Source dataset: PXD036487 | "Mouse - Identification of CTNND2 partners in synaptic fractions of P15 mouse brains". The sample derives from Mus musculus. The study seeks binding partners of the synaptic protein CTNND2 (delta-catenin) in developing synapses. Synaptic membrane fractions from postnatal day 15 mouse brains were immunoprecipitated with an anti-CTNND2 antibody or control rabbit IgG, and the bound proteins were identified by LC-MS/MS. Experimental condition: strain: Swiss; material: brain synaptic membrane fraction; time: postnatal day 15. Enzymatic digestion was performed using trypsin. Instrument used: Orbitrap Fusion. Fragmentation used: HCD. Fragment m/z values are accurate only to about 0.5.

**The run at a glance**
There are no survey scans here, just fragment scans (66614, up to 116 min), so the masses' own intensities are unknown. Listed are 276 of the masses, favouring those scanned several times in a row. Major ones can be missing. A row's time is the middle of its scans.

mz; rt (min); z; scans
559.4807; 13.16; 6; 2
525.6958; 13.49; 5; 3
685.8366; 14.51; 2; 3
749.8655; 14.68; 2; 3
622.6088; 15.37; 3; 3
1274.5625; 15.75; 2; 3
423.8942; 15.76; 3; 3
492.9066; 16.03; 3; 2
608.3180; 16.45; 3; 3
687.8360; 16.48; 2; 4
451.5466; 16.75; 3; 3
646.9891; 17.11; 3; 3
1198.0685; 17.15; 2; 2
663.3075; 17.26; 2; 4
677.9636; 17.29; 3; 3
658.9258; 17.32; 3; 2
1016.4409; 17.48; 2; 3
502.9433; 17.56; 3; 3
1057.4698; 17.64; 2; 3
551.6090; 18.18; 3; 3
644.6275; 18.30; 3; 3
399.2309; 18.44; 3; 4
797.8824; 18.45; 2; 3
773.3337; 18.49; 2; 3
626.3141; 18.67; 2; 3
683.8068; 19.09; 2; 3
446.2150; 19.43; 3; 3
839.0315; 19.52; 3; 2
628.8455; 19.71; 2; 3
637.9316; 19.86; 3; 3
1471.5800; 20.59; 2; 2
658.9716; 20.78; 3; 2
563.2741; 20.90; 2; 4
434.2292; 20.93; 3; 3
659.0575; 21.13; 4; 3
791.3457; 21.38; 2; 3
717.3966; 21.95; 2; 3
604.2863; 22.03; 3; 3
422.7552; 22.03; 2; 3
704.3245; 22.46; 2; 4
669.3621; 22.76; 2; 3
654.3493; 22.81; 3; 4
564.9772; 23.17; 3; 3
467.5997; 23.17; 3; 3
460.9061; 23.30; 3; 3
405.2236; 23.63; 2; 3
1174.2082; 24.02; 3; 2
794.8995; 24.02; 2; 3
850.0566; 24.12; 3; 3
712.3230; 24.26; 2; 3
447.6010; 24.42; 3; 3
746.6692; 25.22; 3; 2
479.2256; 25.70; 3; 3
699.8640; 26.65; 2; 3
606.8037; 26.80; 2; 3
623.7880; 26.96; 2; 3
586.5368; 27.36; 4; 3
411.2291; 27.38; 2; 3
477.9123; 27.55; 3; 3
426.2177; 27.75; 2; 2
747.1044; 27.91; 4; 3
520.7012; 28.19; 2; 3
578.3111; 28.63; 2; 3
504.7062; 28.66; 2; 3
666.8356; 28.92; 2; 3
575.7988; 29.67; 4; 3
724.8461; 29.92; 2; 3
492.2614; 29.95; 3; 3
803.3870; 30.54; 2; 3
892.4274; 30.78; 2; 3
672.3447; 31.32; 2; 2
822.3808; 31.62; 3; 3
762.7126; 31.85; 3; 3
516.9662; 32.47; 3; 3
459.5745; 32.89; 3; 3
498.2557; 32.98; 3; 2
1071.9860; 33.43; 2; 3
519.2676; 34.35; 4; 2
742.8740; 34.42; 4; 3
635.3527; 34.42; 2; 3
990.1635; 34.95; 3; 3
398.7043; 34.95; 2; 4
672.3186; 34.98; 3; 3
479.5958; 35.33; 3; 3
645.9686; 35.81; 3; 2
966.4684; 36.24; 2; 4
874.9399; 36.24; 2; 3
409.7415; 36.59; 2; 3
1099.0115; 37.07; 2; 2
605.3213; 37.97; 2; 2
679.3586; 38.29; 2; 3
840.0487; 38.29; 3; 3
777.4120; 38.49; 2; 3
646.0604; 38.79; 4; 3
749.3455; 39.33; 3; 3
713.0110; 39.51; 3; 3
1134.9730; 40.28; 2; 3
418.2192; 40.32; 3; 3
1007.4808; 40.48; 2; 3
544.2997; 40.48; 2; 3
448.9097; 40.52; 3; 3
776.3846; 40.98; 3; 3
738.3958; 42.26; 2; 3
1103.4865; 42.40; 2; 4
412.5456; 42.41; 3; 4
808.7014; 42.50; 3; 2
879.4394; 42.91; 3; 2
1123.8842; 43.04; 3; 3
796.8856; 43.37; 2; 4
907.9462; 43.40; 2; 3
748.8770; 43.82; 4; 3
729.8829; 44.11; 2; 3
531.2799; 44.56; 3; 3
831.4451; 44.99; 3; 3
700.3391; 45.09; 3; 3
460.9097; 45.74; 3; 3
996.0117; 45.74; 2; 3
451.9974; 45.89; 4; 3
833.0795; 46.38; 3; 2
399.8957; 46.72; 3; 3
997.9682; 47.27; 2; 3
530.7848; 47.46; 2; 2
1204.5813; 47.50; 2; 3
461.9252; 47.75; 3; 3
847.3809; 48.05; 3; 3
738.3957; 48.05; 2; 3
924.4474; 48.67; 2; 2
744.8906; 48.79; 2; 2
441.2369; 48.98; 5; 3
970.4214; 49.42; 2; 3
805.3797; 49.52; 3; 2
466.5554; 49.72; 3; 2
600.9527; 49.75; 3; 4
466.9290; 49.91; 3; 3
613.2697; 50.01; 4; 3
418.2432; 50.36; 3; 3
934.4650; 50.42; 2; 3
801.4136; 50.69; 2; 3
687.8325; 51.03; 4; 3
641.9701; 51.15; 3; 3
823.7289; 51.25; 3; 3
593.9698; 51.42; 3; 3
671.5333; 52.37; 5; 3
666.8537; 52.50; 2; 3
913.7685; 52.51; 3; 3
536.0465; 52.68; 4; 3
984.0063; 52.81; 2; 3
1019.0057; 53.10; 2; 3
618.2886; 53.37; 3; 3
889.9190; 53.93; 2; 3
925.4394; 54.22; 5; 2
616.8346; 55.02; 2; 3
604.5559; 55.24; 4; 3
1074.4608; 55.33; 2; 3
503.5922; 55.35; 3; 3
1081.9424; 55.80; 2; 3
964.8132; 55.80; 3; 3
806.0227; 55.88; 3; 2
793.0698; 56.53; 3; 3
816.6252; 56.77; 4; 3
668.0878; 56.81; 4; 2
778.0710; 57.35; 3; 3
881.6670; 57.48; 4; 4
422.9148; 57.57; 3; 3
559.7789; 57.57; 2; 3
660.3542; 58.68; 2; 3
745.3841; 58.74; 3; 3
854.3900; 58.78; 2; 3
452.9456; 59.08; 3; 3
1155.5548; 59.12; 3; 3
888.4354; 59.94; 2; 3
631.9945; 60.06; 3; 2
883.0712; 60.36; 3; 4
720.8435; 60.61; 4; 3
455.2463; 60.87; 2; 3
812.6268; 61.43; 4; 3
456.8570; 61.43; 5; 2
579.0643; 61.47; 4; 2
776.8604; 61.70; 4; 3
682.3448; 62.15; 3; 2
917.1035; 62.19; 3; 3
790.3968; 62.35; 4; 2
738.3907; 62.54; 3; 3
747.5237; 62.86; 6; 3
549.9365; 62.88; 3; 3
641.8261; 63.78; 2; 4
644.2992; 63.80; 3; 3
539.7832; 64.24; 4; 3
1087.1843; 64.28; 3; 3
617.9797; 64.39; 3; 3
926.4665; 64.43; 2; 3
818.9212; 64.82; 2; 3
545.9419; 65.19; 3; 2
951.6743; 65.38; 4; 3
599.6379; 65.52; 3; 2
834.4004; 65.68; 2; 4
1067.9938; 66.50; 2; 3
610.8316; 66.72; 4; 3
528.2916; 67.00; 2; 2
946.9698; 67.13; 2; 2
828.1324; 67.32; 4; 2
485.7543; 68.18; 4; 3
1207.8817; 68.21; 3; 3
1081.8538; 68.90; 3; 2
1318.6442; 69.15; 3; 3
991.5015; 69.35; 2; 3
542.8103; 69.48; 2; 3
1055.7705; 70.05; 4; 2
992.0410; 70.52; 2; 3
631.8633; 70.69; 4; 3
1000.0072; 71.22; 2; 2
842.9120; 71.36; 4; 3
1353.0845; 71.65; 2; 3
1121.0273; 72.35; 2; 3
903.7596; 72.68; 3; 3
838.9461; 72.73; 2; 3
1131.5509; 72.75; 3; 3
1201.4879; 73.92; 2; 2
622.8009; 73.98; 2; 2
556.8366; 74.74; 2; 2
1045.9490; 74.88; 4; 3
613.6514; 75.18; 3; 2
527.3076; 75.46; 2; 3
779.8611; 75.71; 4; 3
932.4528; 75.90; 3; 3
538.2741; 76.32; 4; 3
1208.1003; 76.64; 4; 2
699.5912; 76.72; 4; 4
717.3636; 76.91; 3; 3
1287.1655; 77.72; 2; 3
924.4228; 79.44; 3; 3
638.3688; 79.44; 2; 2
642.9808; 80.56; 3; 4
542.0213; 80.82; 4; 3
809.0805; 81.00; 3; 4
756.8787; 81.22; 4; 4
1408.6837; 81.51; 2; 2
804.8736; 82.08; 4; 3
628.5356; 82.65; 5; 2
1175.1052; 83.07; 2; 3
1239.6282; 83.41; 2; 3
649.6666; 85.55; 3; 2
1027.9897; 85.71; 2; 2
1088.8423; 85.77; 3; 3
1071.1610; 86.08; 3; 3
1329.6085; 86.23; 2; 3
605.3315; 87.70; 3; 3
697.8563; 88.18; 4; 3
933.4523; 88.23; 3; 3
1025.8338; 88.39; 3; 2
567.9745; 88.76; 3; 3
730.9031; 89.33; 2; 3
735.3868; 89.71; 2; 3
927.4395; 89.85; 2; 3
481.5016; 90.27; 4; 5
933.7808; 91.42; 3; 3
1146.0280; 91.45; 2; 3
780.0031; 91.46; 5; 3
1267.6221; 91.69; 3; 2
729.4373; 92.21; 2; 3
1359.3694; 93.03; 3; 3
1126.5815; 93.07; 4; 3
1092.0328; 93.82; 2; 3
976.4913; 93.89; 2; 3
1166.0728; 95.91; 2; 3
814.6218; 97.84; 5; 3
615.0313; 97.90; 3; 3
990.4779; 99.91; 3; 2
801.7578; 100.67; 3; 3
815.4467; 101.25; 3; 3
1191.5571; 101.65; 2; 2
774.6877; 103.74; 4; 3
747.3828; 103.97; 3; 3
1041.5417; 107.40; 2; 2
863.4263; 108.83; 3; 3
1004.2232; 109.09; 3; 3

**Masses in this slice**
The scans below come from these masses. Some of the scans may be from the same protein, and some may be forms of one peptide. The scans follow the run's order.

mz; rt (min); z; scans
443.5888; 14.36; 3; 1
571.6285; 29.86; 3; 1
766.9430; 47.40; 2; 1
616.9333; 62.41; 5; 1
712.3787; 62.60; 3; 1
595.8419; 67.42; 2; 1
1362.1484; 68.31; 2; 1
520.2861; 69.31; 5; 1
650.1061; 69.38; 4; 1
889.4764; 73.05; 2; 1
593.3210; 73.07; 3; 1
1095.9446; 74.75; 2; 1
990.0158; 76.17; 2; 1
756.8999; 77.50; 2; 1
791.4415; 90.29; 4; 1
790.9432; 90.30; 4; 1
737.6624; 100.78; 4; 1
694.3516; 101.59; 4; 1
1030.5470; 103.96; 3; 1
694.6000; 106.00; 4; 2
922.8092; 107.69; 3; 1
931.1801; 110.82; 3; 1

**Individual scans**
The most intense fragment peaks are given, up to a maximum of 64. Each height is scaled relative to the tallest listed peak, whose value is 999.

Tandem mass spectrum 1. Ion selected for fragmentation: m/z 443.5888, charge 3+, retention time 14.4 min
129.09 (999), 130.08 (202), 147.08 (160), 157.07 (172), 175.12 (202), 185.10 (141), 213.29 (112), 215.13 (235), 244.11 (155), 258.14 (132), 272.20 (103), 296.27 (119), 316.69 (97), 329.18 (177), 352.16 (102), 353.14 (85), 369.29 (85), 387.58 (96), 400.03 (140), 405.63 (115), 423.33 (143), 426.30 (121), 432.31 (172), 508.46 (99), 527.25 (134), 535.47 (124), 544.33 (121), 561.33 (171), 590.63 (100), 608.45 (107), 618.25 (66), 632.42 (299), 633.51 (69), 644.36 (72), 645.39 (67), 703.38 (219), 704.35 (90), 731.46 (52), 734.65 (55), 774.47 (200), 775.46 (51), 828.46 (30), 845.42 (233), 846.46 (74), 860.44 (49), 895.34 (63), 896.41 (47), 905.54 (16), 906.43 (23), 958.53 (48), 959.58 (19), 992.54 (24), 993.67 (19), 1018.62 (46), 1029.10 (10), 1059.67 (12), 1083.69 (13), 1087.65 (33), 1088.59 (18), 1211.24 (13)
Top hit: LKELAAAAEKER
Estimated probability: 0.99
Peak annotations:
632.42  y5
845.42  y8
703.38  y6
175.12  y1
774.47  y7
157.07  y1-H2O
432.31  y3
561.33  y4
423.33  y8++
535.47  y10-H2O++
544.33  y10++ or y4-NH3
608.45  y11++
352.16  y6++
316.69  y5++
387.58  y7++
704.35  y6 M+1
846.46  y8 M+1
633.51  y5 M+1
775.46  y7 M+1
958.53  y9
1087.65  y10
828.46  y8-NH3
959.58  y9 M+1
1088.59  y10 M+1

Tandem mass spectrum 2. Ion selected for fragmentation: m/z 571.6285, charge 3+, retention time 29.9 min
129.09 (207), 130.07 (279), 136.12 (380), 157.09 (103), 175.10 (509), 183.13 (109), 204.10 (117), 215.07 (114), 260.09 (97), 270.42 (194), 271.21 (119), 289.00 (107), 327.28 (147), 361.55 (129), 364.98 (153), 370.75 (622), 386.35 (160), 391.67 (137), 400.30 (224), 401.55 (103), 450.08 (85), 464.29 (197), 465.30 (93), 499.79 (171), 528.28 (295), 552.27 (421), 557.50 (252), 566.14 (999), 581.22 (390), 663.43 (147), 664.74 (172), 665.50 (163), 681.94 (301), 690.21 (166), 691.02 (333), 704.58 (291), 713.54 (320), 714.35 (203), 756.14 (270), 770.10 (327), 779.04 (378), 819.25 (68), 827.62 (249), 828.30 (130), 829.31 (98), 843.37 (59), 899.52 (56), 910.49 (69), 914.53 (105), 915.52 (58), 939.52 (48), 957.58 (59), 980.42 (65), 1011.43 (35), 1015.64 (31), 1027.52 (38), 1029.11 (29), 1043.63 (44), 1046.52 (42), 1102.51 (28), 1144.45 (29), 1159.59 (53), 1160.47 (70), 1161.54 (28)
Top hit: RLDREEQAYYTLR
Estimated probability: 0.99
Peak annotations:
175.10  y1
552.27  y4
581.22  b9++
136.12  Imm-Y
779.04  y12++
770.10  b12++
713.54  b11++
704.58  b11-H2O++
400.30  b6++
129.09  a1
464.29  b7++
664.74  y10++
499.79  b8++
914.53  y7
157.09  y1-H2O
910.49  b7-NH3
980.42  b8-H2O
915.52  y7 M+1
1043.63  y8
1144.45  b9-NH3

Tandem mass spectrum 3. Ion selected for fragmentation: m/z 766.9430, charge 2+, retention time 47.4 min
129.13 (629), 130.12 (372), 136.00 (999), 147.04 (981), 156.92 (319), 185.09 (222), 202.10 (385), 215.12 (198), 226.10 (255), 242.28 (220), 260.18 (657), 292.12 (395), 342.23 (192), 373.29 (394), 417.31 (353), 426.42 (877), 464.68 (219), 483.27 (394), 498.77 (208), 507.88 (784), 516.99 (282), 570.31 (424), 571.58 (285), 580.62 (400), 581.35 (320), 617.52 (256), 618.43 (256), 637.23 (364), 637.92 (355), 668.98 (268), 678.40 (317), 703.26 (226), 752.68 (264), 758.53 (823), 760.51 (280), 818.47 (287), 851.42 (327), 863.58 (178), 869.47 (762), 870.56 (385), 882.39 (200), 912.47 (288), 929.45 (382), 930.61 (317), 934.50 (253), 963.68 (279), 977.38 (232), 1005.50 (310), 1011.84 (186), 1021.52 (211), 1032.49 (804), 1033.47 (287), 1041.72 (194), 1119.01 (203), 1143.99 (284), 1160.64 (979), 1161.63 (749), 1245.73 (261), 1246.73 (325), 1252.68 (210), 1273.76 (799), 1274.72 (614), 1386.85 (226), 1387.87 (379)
Top hit: RINVSPTTYQLLK
Estimated probability: 0.99
Peak annotations:
136.00  Imm-Y
147.04  y1
1160.64  b10
1032.49  b9
1273.76  b11
869.47  b8
1161.63  b10 M+1
260.18  y2
129.13  a1
1274.72  b11 M+1
570.31  b5
483.27  b4
373.29  y3
870.56  b8 M+1
851.42  b8-H2O
1033.47  b9 M+1
516.99  b9++ or y9-H2O++
963.68  y8
1245.73  a11 or y11-H2O
1386.85  b12
242.28  a2

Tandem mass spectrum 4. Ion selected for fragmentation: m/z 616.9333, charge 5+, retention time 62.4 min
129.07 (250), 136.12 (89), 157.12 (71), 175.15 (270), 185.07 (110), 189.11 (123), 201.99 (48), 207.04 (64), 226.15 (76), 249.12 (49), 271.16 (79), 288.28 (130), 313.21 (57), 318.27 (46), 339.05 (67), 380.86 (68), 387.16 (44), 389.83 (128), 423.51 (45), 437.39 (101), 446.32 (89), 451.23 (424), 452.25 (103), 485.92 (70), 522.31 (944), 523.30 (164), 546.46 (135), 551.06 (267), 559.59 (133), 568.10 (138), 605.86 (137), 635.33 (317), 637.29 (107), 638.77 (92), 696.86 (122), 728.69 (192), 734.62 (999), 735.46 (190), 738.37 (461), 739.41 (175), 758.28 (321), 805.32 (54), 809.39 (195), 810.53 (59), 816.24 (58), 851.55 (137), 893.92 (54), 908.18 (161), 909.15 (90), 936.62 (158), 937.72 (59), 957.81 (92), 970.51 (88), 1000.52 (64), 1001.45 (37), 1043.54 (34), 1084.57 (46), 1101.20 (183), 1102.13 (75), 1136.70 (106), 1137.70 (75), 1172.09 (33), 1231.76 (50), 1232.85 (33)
Top hit: SNKPIHTIILNPHVHLVGDDAACIAYIR
Estimated probability: 0.99
Peak annotations:
734.62  b20+++
522.31  y4
738.37  y6
451.23  y3
758.28  b21+++
635.33  y5
175.15  y1
809.39  y7
1101.20  b20++
739.41  y6 M+1
908.18  b16++
568.10  b15+++
851.55  b15++
605.86  b16+++
559.59  b10++
288.28  y2
389.83  b7++
185.07  b2-NH3
1136.70  b21++
452.25  y3 M+1
638.77  b17+++
957.81  b17++
136.12  Imm-Y
446.32  b8++
226.15  y3++
157.12  y1-H2O
810.53  y7 M+1
313.21  b3-NH3
1231.76  b11
201.99  b2
318.27  y5++
1043.54  b19++
1172.09  b22++
1232.85  b11 M+1

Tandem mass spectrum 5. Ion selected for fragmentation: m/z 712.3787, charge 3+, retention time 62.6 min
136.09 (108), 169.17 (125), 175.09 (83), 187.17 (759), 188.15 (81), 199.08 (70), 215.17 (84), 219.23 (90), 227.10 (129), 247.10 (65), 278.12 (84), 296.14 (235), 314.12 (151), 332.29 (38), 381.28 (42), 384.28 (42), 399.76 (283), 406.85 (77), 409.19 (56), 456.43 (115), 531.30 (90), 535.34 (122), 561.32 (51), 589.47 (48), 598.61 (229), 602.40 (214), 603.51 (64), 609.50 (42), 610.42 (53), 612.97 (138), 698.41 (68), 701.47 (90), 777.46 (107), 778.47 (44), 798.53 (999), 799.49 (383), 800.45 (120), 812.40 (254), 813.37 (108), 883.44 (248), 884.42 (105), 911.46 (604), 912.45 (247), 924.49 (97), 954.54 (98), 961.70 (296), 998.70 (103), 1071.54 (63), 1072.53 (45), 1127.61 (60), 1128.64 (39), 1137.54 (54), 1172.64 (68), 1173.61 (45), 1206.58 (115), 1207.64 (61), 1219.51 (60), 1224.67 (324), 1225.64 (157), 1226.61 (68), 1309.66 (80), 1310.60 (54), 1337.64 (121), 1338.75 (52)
Top hit: RSYQYNVPESLPVASVVAR
Estimated probability: 0.99
Peak annotations:
798.53  y8
911.46  b7
799.49  y8 M+1
1224.67  y12 or b10
399.76  y8++
812.40  b6
883.44  a7
912.45  b7 M+1
602.40  y6
612.97  b10++ or y12++
227.10  b2-NH3
535.34  b4
1337.64  b11
456.43  y9++ or b7++
1206.58  b10-H2O
136.09  Imm-Y
813.37  b6 M+1
998.70  y10
531.30  y5
701.47  y7
175.09  y1
406.85  b6++
698.41  b5
603.51  y6 M+1
1207.64  b10-H2O M+1
1127.61  y11
1137.54  b9
1338.75  b11 M+1
1128.64  y11 M+1

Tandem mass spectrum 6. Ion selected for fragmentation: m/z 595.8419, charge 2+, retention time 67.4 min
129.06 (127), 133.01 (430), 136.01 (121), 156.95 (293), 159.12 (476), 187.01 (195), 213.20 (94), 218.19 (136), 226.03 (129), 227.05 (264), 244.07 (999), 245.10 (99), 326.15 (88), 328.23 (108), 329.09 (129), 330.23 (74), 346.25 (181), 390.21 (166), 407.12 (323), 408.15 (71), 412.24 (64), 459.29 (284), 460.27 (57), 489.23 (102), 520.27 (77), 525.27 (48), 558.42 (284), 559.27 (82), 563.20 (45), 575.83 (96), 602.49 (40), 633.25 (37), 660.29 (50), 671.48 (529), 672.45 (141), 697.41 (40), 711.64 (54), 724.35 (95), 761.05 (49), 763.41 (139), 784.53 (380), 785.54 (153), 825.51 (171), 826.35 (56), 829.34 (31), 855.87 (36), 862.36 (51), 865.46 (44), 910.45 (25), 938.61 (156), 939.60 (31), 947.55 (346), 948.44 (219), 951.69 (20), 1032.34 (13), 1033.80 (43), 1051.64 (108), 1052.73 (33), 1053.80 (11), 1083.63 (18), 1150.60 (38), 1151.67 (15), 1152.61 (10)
Top hit: DQYLLVIQAK
Estimated probability: 0.99
Peak annotations:
244.07  b2
671.48  y6
784.53  y7
947.55  y8
407.12  b3
558.42  y5
459.29  y4
227.05  b2-NH3
948.44  y8 M+1
346.25  y3
390.21  b3-NH3
785.54  y7 M+1
672.45  y6 M+1
218.19  y2
226.03  b2-H2O
329.09  y3-NH3
129.06  y1-H2O
136.01  Imm-Y
328.23  y3-H2O
559.27  y5 M+1
520.27  b4
408.15  b3 M+1
460.27  y4 M+1
633.25  b5

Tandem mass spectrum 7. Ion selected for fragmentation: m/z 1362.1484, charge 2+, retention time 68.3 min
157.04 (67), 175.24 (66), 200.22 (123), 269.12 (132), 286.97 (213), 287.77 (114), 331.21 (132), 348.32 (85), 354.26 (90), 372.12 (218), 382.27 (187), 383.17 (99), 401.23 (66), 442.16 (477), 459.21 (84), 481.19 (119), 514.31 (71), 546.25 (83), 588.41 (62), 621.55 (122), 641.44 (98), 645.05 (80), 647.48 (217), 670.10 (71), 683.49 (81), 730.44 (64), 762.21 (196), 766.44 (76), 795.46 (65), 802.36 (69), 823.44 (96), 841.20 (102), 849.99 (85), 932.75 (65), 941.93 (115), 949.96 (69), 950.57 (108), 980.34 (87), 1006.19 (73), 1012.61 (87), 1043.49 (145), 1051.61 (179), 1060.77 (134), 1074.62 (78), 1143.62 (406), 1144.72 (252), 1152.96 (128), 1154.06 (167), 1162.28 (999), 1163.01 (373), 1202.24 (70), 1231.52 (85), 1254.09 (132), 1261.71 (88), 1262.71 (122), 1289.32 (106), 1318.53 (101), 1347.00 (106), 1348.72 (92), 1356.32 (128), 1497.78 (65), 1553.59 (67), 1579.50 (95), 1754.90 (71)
Top hit: AQSLPSEQPMGTFSPLTTSDTSSPQK as its M+1 isotope
Estimated probability: 0.99
Peak annotations:
1162.28  y22++
442.16  y4-NH3
372.12  y3
647.48  y6
286.97  b3
762.21  y7
382.27  b4-H2O
1051.61  y10 or b10-H2O
269.12  b3-H2O
200.22  b2
941.93  y18++
950.57  y9
841.20  b8
823.44  b8-H2O
1348.72  y13
354.26  y3-H2O
1261.71  y12
459.21  y4
546.25  y5
1754.90  b17-H2O

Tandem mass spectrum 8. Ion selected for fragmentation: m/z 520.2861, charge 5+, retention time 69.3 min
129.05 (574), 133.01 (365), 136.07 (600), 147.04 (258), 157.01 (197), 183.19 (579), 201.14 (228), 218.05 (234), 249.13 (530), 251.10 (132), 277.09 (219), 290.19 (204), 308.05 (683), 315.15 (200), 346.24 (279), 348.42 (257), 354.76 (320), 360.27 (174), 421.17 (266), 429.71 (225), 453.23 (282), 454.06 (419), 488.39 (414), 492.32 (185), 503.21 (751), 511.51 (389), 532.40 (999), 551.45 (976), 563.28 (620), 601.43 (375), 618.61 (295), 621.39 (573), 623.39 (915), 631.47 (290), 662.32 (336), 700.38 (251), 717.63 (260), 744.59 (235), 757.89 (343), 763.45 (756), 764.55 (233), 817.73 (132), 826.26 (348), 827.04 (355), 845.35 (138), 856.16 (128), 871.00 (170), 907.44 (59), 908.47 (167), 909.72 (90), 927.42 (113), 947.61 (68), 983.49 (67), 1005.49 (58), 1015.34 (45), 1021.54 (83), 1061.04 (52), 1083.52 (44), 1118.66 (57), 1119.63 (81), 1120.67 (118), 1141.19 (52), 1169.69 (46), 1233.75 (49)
Top hit: GLHLSDIPIHDATRDVILVGEQAK
Estimated probability: 0.99
Peak annotations:
532.40  y5
551.45  y15+++
623.39  b6
308.05  b3
129.05  y1-H2O
621.39  y17+++
826.26  y15++
757.89  y14++
631.47  y6
346.24  y3
421.17  b4
147.04  y1
700.38  y13++
744.59  y7
218.05  y2
201.14  y2-NH3
290.19  b3-H2O
871.00  b16++
927.42  b17++
1083.52  b10

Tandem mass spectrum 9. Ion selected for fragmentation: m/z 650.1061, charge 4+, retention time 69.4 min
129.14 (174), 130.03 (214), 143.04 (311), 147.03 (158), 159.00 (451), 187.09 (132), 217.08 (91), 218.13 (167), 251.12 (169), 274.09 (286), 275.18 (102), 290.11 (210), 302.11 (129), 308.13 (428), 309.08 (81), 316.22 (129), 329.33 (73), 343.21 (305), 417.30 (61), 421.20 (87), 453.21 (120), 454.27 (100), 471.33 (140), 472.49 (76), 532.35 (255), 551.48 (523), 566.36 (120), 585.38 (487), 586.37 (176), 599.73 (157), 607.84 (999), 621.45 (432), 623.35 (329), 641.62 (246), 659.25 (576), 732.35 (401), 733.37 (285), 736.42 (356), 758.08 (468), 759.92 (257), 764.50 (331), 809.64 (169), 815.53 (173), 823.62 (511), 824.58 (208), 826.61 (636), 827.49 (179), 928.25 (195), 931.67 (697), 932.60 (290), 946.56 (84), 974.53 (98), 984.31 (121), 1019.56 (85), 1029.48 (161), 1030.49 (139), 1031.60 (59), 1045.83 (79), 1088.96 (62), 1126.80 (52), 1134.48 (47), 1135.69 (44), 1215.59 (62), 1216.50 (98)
The same neutral mass as scan 8, in a different charge state and at about the same time. The peaks in common include scan 8's b6, y1, y2, y5, y14++, y15++, y15+++ and y17+++.
Top hit: GLHLSDIPIHDATRDVILVGEQAK
Estimated probability: 0.99
Peak annotations:
931.67  y17++
826.61  y15++
659.25  y18+++
551.48  y15+++
758.08  y14++
621.45  y17+++
308.13  b3
736.42  b7
623.35  b6
143.04  a2
532.35  y5
130.03  y1-NH3
290.11  b3-H2O
129.14  y1-H2O
815.53  b8-H2O
218.13  y2
147.03  y1
599.73  b11++
316.22  y6++
984.31  b18++
421.20  b4
946.56  b9
1045.83  y19++
329.33  y3-NH3
1088.96  y20++
417.30  b8++
1126.80  b21++

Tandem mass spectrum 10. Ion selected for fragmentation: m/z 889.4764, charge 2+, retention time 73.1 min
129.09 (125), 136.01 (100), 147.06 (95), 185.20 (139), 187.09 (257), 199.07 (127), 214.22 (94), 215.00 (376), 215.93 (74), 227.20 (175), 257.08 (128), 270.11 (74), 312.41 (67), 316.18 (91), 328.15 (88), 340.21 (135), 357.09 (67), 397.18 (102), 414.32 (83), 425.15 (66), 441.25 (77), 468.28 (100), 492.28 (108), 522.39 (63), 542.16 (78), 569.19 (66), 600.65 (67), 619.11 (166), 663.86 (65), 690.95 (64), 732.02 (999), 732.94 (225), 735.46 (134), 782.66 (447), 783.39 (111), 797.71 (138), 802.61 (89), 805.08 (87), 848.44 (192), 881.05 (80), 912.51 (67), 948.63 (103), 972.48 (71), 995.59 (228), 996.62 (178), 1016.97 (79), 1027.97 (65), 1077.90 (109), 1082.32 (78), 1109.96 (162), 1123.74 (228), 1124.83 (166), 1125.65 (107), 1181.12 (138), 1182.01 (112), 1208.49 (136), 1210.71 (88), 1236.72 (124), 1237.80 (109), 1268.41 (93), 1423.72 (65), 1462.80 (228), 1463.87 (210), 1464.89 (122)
Top hit: DVTPEIQFLSRPTFK
Estimated probability: 0.99
Peak annotations:
732.02  y12++
782.66  y13++
215.00  b2
187.09  a2
995.59  y8
1462.80  y12
1123.74  y9
1463.87  y12 M+1
848.44  y7
996.62  y8 M+1
1124.83  y9 M+1
619.11  y10++
735.46  y6
129.09  y1-H2O
1236.72  y10
783.39  b7
1237.80  y10 M+1
492.28  y4
147.06  y1
316.18  b3
542.16  b5
912.51  b8-H2O

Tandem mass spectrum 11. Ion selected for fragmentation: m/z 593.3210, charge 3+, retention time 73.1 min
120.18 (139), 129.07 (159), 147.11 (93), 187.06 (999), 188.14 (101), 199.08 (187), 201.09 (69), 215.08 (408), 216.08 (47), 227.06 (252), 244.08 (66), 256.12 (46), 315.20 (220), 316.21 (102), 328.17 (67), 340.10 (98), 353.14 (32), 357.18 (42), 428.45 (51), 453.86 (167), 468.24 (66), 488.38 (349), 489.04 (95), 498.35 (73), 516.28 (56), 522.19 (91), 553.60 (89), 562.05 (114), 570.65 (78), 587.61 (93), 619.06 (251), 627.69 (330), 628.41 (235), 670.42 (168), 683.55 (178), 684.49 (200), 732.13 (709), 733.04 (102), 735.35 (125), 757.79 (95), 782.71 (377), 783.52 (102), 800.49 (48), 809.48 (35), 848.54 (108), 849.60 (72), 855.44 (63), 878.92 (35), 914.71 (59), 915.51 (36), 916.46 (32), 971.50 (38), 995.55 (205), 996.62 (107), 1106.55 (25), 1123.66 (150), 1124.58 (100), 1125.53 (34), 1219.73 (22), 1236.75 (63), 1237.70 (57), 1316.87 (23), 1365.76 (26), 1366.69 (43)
The same neutral mass as scan 10, in a different charge state and at about the same time. The peaks in common include scan 10's y6, y7, y8, y9, y10, y10++, y12++ and y13++.
Top hit: DVTPEIQFLSRPTFK
Estimated probability: 0.99
Peak annotations:
187.06  a2
732.13  y12++
215.08  b2
782.71  y13++
488.38  y12+++
619.06  y10++
995.55  y8
683.55  y11++ or b12-H2O++
129.07  y1-H2O
1123.66  y9
120.18  Imm-F
735.35  y6
848.54  y7
996.62  y8 M+1
1124.58  y9 M+1
147.11  y1
587.61  prec-H2O+++
522.19  b9++ or y13+++
498.35  y8++
849.60  y7 M+1
328.17  b6++
1236.75  y10
1237.70  y10 M+1
1366.69  b12-NH3
1219.73  y10-NH3

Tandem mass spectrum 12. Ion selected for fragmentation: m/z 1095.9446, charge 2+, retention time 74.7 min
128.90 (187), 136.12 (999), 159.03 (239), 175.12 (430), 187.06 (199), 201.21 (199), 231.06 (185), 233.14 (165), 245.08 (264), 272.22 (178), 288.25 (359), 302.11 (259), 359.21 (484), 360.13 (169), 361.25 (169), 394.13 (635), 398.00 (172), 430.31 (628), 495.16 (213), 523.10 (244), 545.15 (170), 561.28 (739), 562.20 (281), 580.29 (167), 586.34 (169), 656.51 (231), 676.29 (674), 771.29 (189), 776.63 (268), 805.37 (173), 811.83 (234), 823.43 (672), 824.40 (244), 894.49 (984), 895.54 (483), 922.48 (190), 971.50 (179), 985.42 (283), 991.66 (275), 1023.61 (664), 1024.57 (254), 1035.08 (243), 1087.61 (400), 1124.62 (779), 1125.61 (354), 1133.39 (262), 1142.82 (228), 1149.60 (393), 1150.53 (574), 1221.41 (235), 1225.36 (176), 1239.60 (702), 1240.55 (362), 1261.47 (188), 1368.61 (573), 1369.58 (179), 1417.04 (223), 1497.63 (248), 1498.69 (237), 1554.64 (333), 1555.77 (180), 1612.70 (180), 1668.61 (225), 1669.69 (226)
Top hit: YDDEGGGEEDTEAFDMAALR
Estimated probability: 0.99
Peak annotations:
894.49  y8
1124.62  y10
561.28  y5
1239.60  y11
676.29  y6 or b7-H2O
823.43  y7
1023.61  y9
394.13  b3
430.31  y4
1368.61  y12
359.21  y3
895.54  y8 M+1
175.12  y1
1240.55  y11 M+1
288.25  y2
1125.61  y10 M+1
1554.64  y14
1024.57  y9 M+1
1497.63  y13
824.40  y7 M+1
523.10  b4
1498.69  y13 M+1
1669.69  y16 M+1
1668.61  y16
495.16  a4
1555.77  y14 M+1
1369.58  y12 M+1
805.37  b8-H2O or y7-H2O
360.13  y3 M+1
580.29  b5

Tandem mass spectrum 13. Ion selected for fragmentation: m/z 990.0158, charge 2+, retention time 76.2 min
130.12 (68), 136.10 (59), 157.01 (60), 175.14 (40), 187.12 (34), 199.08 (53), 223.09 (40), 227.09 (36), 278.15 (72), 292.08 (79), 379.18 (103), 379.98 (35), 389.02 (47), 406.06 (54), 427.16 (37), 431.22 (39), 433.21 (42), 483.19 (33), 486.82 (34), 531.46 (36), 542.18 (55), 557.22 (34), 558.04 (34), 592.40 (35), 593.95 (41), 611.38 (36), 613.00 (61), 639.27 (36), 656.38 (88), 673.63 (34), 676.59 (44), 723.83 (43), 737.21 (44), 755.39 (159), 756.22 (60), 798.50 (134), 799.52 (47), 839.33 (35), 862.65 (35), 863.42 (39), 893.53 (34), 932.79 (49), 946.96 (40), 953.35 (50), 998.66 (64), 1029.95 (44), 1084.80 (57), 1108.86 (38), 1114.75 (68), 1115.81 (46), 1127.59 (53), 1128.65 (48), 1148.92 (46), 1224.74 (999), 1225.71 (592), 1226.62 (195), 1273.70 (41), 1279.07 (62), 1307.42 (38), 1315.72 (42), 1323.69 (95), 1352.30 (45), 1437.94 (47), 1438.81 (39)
Against scan 5, the neutral mass is about 156.10 Da lighter. The peaks in common include that scan's y1, y5, y8, y10 and y11. Shifted by that mass: scan 5's b4 to 379.18 (b3 here), b5 to 542.18 (b4 here), b6 to 656.38 (b5 here), b7 to 755.39 (b6 here).
Top hit: SYQYNVPESLPVASVVAR
Estimated probability: 0.99
Peak annotations:
1224.74  y12
1225.71  y12 M+1
755.39  b6
798.50  y8
379.18  b3
1323.69  y13
656.38  b5
998.66  y10
613.00  y12++
756.22  b6 M+1
136.10  Imm-Y
542.18  b4
1127.59  y11
953.35  a8
1437.94  y14
799.52  y8 M+1
737.21  b6-H2O
175.14  y1
223.09  a2
1438.81  y14 M+1
531.46  y5
639.27  b5-NH3
379.98  b3 M+1
893.53  y9-H2O

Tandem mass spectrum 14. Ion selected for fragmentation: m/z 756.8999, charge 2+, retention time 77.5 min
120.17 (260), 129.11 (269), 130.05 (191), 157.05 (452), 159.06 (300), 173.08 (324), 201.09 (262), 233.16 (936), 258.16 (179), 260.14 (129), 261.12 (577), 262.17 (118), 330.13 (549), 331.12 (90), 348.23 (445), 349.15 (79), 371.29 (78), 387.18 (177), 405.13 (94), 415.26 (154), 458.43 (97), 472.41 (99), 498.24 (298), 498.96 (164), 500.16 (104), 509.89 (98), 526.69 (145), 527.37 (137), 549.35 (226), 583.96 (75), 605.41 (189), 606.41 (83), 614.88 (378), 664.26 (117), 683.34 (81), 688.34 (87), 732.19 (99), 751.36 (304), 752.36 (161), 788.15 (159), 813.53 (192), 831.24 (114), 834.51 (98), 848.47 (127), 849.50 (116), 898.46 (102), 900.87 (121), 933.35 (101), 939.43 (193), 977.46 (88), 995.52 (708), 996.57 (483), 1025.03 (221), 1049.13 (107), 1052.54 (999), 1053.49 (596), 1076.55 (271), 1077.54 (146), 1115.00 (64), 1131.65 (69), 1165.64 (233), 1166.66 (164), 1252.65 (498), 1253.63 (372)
Top hit: FLSLGPFSDTTTVK
Estimated probability: 0.99
Peak annotations:
1052.54  y10
233.16  a2
995.52  y9
1053.49  y10 M+1
261.12  b2
1252.65  y12
996.57  y9 M+1
348.23  b3
1253.63  y12 M+1
751.36  y7
498.24  y9++
129.11  y1-H2O
1165.64  y11
549.35  y5
752.36  y7 M+1
526.69  y10++
664.26  y6
849.50  b8
898.46  y8
977.46  y9-H2O
683.34  y13++

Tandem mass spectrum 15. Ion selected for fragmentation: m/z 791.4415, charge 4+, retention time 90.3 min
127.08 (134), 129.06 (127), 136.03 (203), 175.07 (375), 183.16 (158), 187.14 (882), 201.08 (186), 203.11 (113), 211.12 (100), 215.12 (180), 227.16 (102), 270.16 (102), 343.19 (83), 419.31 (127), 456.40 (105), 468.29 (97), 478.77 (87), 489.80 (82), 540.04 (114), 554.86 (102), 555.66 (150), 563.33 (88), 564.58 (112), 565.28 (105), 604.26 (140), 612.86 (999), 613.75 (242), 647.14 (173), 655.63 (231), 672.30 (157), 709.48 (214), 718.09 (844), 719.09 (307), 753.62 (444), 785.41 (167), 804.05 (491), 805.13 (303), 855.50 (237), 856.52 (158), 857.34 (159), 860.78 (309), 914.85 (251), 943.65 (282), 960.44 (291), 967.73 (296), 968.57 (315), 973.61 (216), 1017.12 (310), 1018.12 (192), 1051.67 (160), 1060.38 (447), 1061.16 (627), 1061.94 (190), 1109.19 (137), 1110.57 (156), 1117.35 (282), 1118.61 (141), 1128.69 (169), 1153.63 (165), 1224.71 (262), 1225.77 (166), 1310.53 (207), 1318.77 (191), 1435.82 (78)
Top hit: GRVNLDSLGESISLLTAPLPQTIHMTLKR as its M+2 isotope
Estimated probability: 0.95
Peak annotations:
612.86  y10++
718.09  y12++
804.05  y14++
1060.38  y19++
753.62  y13++
175.07  y1
1017.12  y18++
860.78  y15++
1224.71  y10
855.50  b8
1128.69  b11
785.41  y6
1225.77  y10 M+1
1153.63  y21++
1051.67  y19-H2O++
856.52  b8 M+1
1110.57  b11-H2O or y9-NH3
564.58  y9++ or b11++

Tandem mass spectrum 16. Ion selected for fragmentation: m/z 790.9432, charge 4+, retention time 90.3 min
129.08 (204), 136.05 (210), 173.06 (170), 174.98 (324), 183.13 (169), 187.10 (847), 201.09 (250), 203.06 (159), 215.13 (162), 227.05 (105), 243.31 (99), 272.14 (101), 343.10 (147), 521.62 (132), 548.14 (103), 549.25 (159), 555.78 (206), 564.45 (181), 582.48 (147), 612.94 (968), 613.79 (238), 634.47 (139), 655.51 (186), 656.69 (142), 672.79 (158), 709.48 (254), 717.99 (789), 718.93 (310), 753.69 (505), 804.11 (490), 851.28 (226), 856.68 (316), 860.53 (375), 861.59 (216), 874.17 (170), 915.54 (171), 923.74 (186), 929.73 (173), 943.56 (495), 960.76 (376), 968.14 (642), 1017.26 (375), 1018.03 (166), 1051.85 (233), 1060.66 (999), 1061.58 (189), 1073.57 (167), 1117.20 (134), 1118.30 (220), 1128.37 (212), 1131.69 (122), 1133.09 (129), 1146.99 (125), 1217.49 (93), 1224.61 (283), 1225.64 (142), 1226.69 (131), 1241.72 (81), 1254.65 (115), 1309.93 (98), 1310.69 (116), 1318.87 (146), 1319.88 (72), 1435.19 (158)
Top hit: GRVNLDSLGESISLLTAPLPQTIHMTLKR
Estimated probability: 0.99
Peak annotations:
1060.66  y19++
612.94  y10++
717.99  y12++
753.69  y13++
804.11  y14++
960.76  y17++
1017.26  y18++
860.53  y15++
174.98  y1
1224.61  y10
1128.37  b11
564.45  y9++ or b11++
1225.64  y10 M+1
1241.72  b12

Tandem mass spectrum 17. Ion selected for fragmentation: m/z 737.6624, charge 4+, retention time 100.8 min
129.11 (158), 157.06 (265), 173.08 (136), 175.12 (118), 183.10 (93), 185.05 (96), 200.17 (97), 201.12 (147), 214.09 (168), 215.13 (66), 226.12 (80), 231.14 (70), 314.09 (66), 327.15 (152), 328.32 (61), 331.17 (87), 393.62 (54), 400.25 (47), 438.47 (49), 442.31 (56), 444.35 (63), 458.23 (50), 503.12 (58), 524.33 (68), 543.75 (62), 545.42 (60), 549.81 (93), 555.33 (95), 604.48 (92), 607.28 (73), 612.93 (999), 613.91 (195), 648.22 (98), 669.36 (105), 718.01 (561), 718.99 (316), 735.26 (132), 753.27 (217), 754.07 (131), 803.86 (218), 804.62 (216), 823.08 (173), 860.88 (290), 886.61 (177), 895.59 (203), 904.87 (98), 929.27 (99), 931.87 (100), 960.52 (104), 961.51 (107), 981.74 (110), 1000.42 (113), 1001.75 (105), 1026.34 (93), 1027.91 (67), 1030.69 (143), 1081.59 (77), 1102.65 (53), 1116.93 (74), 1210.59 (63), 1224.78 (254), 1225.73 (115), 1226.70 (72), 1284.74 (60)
Compared with scan 16, this peptide measures about 213.12 Da lighter. Shared peaks include scan 16's y1, y10, y10++, y12++, y13++, y14++, y15++ and y17++.
Top hit: VNLDSLGESISLLTAPLPQTIHMTLKR
Estimated probability: 0.98
Peak annotations:
612.93  y10++
718.01  y12++
860.88  y15++
157.06  y1-H2O
1224.78  y10
803.86  y14++
753.27  y13++
214.09  b2
327.15  b3
175.12  y1
1225.73  y10 M+1
669.36  y11++
960.52  y17++
648.22  y5
442.31  b4
458.23  b9++

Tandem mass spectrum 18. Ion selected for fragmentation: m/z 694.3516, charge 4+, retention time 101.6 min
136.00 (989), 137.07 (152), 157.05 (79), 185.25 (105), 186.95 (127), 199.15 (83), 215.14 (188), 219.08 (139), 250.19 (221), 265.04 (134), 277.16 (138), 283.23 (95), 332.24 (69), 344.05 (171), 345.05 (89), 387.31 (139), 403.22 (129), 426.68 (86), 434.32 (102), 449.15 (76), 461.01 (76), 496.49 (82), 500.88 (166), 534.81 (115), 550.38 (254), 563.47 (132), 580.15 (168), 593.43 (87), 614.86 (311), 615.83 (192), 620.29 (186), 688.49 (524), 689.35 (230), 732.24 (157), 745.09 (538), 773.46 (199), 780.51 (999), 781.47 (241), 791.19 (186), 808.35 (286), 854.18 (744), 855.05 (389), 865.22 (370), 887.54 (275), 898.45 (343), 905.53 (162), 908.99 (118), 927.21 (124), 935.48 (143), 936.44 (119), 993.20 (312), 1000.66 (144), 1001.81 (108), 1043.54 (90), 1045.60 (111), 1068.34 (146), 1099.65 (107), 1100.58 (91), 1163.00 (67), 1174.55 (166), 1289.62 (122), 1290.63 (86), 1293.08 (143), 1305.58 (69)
Top hit: VGMDSTTVNYFALFEVINHSFVRK
Estimated probability: 0.99
Peak annotations:
780.51  y13++
136.00  Imm-Y
854.18  y14++
745.09  y12++
688.49  y11++
614.86  y10++
887.54  y7
550.38  y9++
773.46  y6
791.19  b8
500.88  y8++
905.53  b9
1068.34  b10
1000.66  y8
935.48  y15++ or b17-H2O++
403.22  b4
1001.81  y8 M+1
1099.65  y9
1100.58  y9 M+1
157.05  b2
1305.58  b23-H2O++

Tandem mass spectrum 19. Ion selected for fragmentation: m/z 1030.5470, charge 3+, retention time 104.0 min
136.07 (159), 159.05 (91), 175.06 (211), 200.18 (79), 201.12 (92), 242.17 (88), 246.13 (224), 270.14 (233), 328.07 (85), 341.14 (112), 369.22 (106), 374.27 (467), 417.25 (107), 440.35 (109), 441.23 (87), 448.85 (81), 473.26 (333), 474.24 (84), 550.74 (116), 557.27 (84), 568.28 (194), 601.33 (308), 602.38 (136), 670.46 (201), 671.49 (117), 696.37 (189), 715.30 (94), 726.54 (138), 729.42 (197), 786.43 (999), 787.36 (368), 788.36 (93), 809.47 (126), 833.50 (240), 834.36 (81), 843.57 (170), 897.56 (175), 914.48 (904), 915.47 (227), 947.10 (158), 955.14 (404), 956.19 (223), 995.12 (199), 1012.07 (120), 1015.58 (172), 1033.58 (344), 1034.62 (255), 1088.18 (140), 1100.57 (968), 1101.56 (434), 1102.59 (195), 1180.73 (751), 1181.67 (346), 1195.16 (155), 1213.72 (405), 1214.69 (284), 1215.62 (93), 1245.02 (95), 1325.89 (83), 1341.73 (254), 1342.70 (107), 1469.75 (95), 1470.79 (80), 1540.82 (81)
Top hit: KTVDLLYSIFPGDVAQQLWQGQQVQAR as its M+1 isotope
Estimated probability: 0.99
Peak annotations:
786.43  y7
1100.57  y9
914.48  y8
1180.73  b21++ or b10
374.27  y3
1101.56  y9 M+1
1213.72  y10
955.14  y17++
787.36  y7 M+1
1033.58  b9
473.26  y4
601.33  y5
1214.69  y10 M+1
1034.62  b9 M+1
1341.73  y11
833.50  b7
915.47  y8 M+1
246.13  y2
175.06  y1
670.46  b6
995.12  b18++
729.42  y6
897.56  y16-H2O++ or y8-NH3
1015.58  b9-H2O
136.07  Imm-Y
1088.18  b19++
602.38  y5 M+1
550.74  y9++
1342.70  y11 M+1
417.25  b7++
1245.02  b22++
1469.75  y12
159.05  Imm-W
557.27  b5
474.24  y4 M+1
834.36  b7 M+1
1540.82  y13
1470.79  y12 M+1

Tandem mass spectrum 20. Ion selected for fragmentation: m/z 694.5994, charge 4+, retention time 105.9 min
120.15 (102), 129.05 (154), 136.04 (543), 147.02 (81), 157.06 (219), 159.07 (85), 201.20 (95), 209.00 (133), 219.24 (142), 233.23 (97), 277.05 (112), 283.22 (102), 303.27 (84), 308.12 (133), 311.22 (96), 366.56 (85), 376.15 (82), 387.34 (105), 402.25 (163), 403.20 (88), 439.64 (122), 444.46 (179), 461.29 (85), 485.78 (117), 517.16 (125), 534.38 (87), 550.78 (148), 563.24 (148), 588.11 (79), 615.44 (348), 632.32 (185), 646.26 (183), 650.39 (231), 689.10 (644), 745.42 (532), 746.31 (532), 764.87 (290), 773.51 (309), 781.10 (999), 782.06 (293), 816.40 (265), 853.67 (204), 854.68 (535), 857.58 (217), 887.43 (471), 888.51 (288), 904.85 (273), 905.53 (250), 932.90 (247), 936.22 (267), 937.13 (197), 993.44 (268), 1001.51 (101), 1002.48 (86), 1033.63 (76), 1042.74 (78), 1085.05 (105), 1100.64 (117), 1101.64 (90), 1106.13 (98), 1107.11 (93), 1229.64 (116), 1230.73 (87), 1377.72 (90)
Against scan 18, the neutral mass is about 0.99 Da heavier. The peaks in common include scan 18's b2, b9, y6 and y12++.
Top hit: VGMDSTTVNYFALFEVIN(+0.98)HSFVRK
Estimated probability: 0.95
Peak annotations:
781.10  y13++
689.10  y11++
136.04  Imm-Y
854.68  y14++
745.42  y12++
615.44  y10++
773.51  y6
764.87  b14-H2O++
936.22  y15++
905.53  b9
157.06  b2
402.25  y3
129.05  a2 or y1-H2O
1100.64  y9
1229.64  y10
120.15  Imm-F
1001.51  y8
1101.64  y9 M+1
1230.73  y10 M+1
303.27  y2
147.02  y1
1042.74  y17++
1033.63  y17-H2O++

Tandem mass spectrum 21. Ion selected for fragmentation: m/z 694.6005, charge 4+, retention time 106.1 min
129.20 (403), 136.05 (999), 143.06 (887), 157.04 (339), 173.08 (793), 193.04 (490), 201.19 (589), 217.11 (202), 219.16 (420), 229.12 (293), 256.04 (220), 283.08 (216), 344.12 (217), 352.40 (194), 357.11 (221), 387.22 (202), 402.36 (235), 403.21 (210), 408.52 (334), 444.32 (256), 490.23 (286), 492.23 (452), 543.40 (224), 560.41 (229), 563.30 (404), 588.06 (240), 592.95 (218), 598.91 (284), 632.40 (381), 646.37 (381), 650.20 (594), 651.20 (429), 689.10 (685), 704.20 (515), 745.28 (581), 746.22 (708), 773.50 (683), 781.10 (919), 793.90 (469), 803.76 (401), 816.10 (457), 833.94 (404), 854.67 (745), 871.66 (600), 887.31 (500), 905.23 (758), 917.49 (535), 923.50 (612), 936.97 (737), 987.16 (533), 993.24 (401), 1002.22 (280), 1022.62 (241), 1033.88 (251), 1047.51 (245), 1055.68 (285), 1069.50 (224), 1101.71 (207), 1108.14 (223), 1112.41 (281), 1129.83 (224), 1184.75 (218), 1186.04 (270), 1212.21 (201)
Same precursor as scan 20 and at about the same time. Shared peaks include scan 20's b2, b9, y3, y6, y11++, y12++, y13++ and y14++.
Top hit: VGMDSTTVNYFALFEVIN(+0.98)HSFVRK
Estimated probability: 0.70
Peak annotations:
136.05  Imm-Y
781.10  y13++
905.23  b9
854.67  y14++
689.10  y11++
773.50  y6
745.28  y12++
129.20  a2 or y1-H2O
993.24  y16++
157.04  b2
490.23  b5
1002.22  b18++
402.36  y3
387.22  y6++

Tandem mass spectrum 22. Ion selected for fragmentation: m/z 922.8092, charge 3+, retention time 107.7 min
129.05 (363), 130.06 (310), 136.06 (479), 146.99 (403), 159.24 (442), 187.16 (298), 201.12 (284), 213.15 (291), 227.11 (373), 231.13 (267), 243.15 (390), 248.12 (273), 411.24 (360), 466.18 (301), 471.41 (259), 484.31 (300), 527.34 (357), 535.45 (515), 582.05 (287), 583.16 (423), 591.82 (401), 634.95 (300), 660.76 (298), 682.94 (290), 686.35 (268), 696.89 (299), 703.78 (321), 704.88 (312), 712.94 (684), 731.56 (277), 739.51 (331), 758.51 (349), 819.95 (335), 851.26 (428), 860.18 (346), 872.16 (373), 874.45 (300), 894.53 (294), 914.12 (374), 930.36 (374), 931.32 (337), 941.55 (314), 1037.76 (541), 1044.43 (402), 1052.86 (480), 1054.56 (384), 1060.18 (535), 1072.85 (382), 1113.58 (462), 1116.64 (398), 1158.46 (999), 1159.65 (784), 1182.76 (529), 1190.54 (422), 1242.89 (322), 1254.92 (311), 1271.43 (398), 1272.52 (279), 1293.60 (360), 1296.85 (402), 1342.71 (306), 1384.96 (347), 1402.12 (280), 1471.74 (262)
Top hit: QEIIKVTEQLIEAINNGDFEAYTK
Estimated probability: 0.99
Peak annotations:
1158.46  y10
1159.65  y10 M+1
712.94  b12++
1182.76  b10
535.45  b9++
136.06  Imm-Y
146.99  y1
1044.43  y9
591.82  b10++
1271.43  y11
930.36  y8
129.05  y1-H2O
411.24  y3
758.51  y6
941.55  b8
1342.71  y12
466.18  b4-H2O or y8++
484.31  b4
1272.52  y11 M+1
248.12  y2
231.13  y2-NH3
1471.74  y13
471.41  b8++

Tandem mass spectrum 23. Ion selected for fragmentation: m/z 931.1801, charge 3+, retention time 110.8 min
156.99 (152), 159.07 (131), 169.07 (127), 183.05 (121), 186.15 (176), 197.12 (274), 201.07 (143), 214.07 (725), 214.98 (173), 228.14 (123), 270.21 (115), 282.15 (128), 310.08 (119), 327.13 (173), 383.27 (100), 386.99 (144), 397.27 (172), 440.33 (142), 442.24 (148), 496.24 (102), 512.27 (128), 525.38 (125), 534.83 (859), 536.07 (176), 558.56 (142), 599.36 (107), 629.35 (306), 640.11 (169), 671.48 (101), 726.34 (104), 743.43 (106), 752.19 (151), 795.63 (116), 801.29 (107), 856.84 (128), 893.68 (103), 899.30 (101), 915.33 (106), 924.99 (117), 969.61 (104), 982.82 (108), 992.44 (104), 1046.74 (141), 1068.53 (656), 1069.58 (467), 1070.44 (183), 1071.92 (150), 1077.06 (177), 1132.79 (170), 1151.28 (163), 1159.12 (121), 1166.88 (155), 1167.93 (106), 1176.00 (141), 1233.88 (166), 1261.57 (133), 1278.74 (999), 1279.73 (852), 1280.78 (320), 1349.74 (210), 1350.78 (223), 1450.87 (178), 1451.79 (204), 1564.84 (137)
Against scan 17, the neutral mass is about 156.10 Da lighter. Recurring here: scan 17's b2, b3 and b4. Shifted by that mass, divided by the ion's charge: that scan's y10 to 1068.53 (y9 here), y10++ to 534.83 (y9++ here), y12++ to 640.11 (y11++ here).
Top hit: VNLDSLGESISLLTAPLPQTIHMTLK
Estimated probability: 0.90
Peak annotations:
1278.74  y11
534.83  y9++
1279.73  y11 M+1
214.07  b2
1068.53  y9
1069.58  y9 M+1
629.35  y5
197.12  b2-NH3
1350.78  y12 M+1
1349.74  y12
1450.87  y13
186.15  a2
327.13  b3
640.11  y11++
442.24  b4
1176.00  y22++
512.27  b5-NH3
310.08  b3-NH3
982.82  y18++
915.33  b9
726.34  y13++
671.48  b13++

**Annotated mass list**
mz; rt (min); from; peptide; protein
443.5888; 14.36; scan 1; LKELAAAAEKER; Samd14
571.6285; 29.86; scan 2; RLDREEQAYYTLR; Cdh7
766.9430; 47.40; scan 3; RINVSPTTYQLLK; Gucy1a2
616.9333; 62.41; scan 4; SNKPIHTIILNPHVHLVGDDAACIAYIR; Camk2d
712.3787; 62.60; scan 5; RSYQYNVPESLPVASVVAR; Cdh7
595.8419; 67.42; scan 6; DQYLLVIQAK; Cdh7
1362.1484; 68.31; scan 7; AQSLPSEQPMGTFSPLTTSDTSSPQK as its M+1 isotope; Pak6
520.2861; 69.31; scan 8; GLHLSDIPIHDATRDVILVGEQAK; Gucy1a2
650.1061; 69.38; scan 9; GLHLSDIPIHDATRDVILVGEQAK; Gucy1a2
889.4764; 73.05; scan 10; DVTPEIQFLSRPTFK; Cdh7
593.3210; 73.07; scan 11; DVTPEIQFLSRPTFK; Cdh7
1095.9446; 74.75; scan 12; YDDEGGGEEDTEAFDMAALR; Cdh7
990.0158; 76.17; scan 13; SYQYNVPESLPVASVVAR; Cdh7
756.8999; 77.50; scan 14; FLSLGPFSDTTTVK; Cdh7
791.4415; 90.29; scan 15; GRVNLDSLGESISLLTAPLPQTIHMTLKR as its M+2 isotope; Gucy1a2
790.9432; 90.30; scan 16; GRVNLDSLGESISLLTAPLPQTIHMTLKR; Gucy1a2
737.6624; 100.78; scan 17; VNLDSLGESISLLTAPLPQTIHMTLKR; Gucy1a2
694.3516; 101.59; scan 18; VGMDSTTVNYFALFEVINHSFVRK; Snx27
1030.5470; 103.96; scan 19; KTVDLLYSIFPGDVAQQLWQGQQVQAR as its M+1 isotope; Gucy1a2
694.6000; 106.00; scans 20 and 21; VGMDSTTVNYFALFEVIN(+0.98)HSFVRK; Snx27
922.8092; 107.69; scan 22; QEIIKVTEQLIEAINNGDFEAYTK; Camk2d
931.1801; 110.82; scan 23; VNLDSLGESISLLTAPLPQTIHMTLK; Gucy1a2

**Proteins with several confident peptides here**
- Scans 2, 5, 6, 10, 11, 12, 13 and 14: 7 peptides of Cadherin-7 (Cdh7, Q8BM92). These scans cover residues 109-121, 224-233, 265-283, 352-365, 653-672 and 685-699 of its 785 residues.
- Scans 3, 8, 9, 15, 16, 17, 19 and 23: 6 peptides of Guanylate cyclase soluble subunit alpha-2 (Gucy1a2, F8VQK3). These scans cover residues 81-109, 435-458, 487-513 and 653-665 of its 730 residues.
- Scans 4 and 22: 2 peptides of Calcium/calmodulin-dependent protein kinase type II subunit delta (Camk2d, Q6PHZ2). These scans cover residues 348-371 and 406-433 of its 499 residues.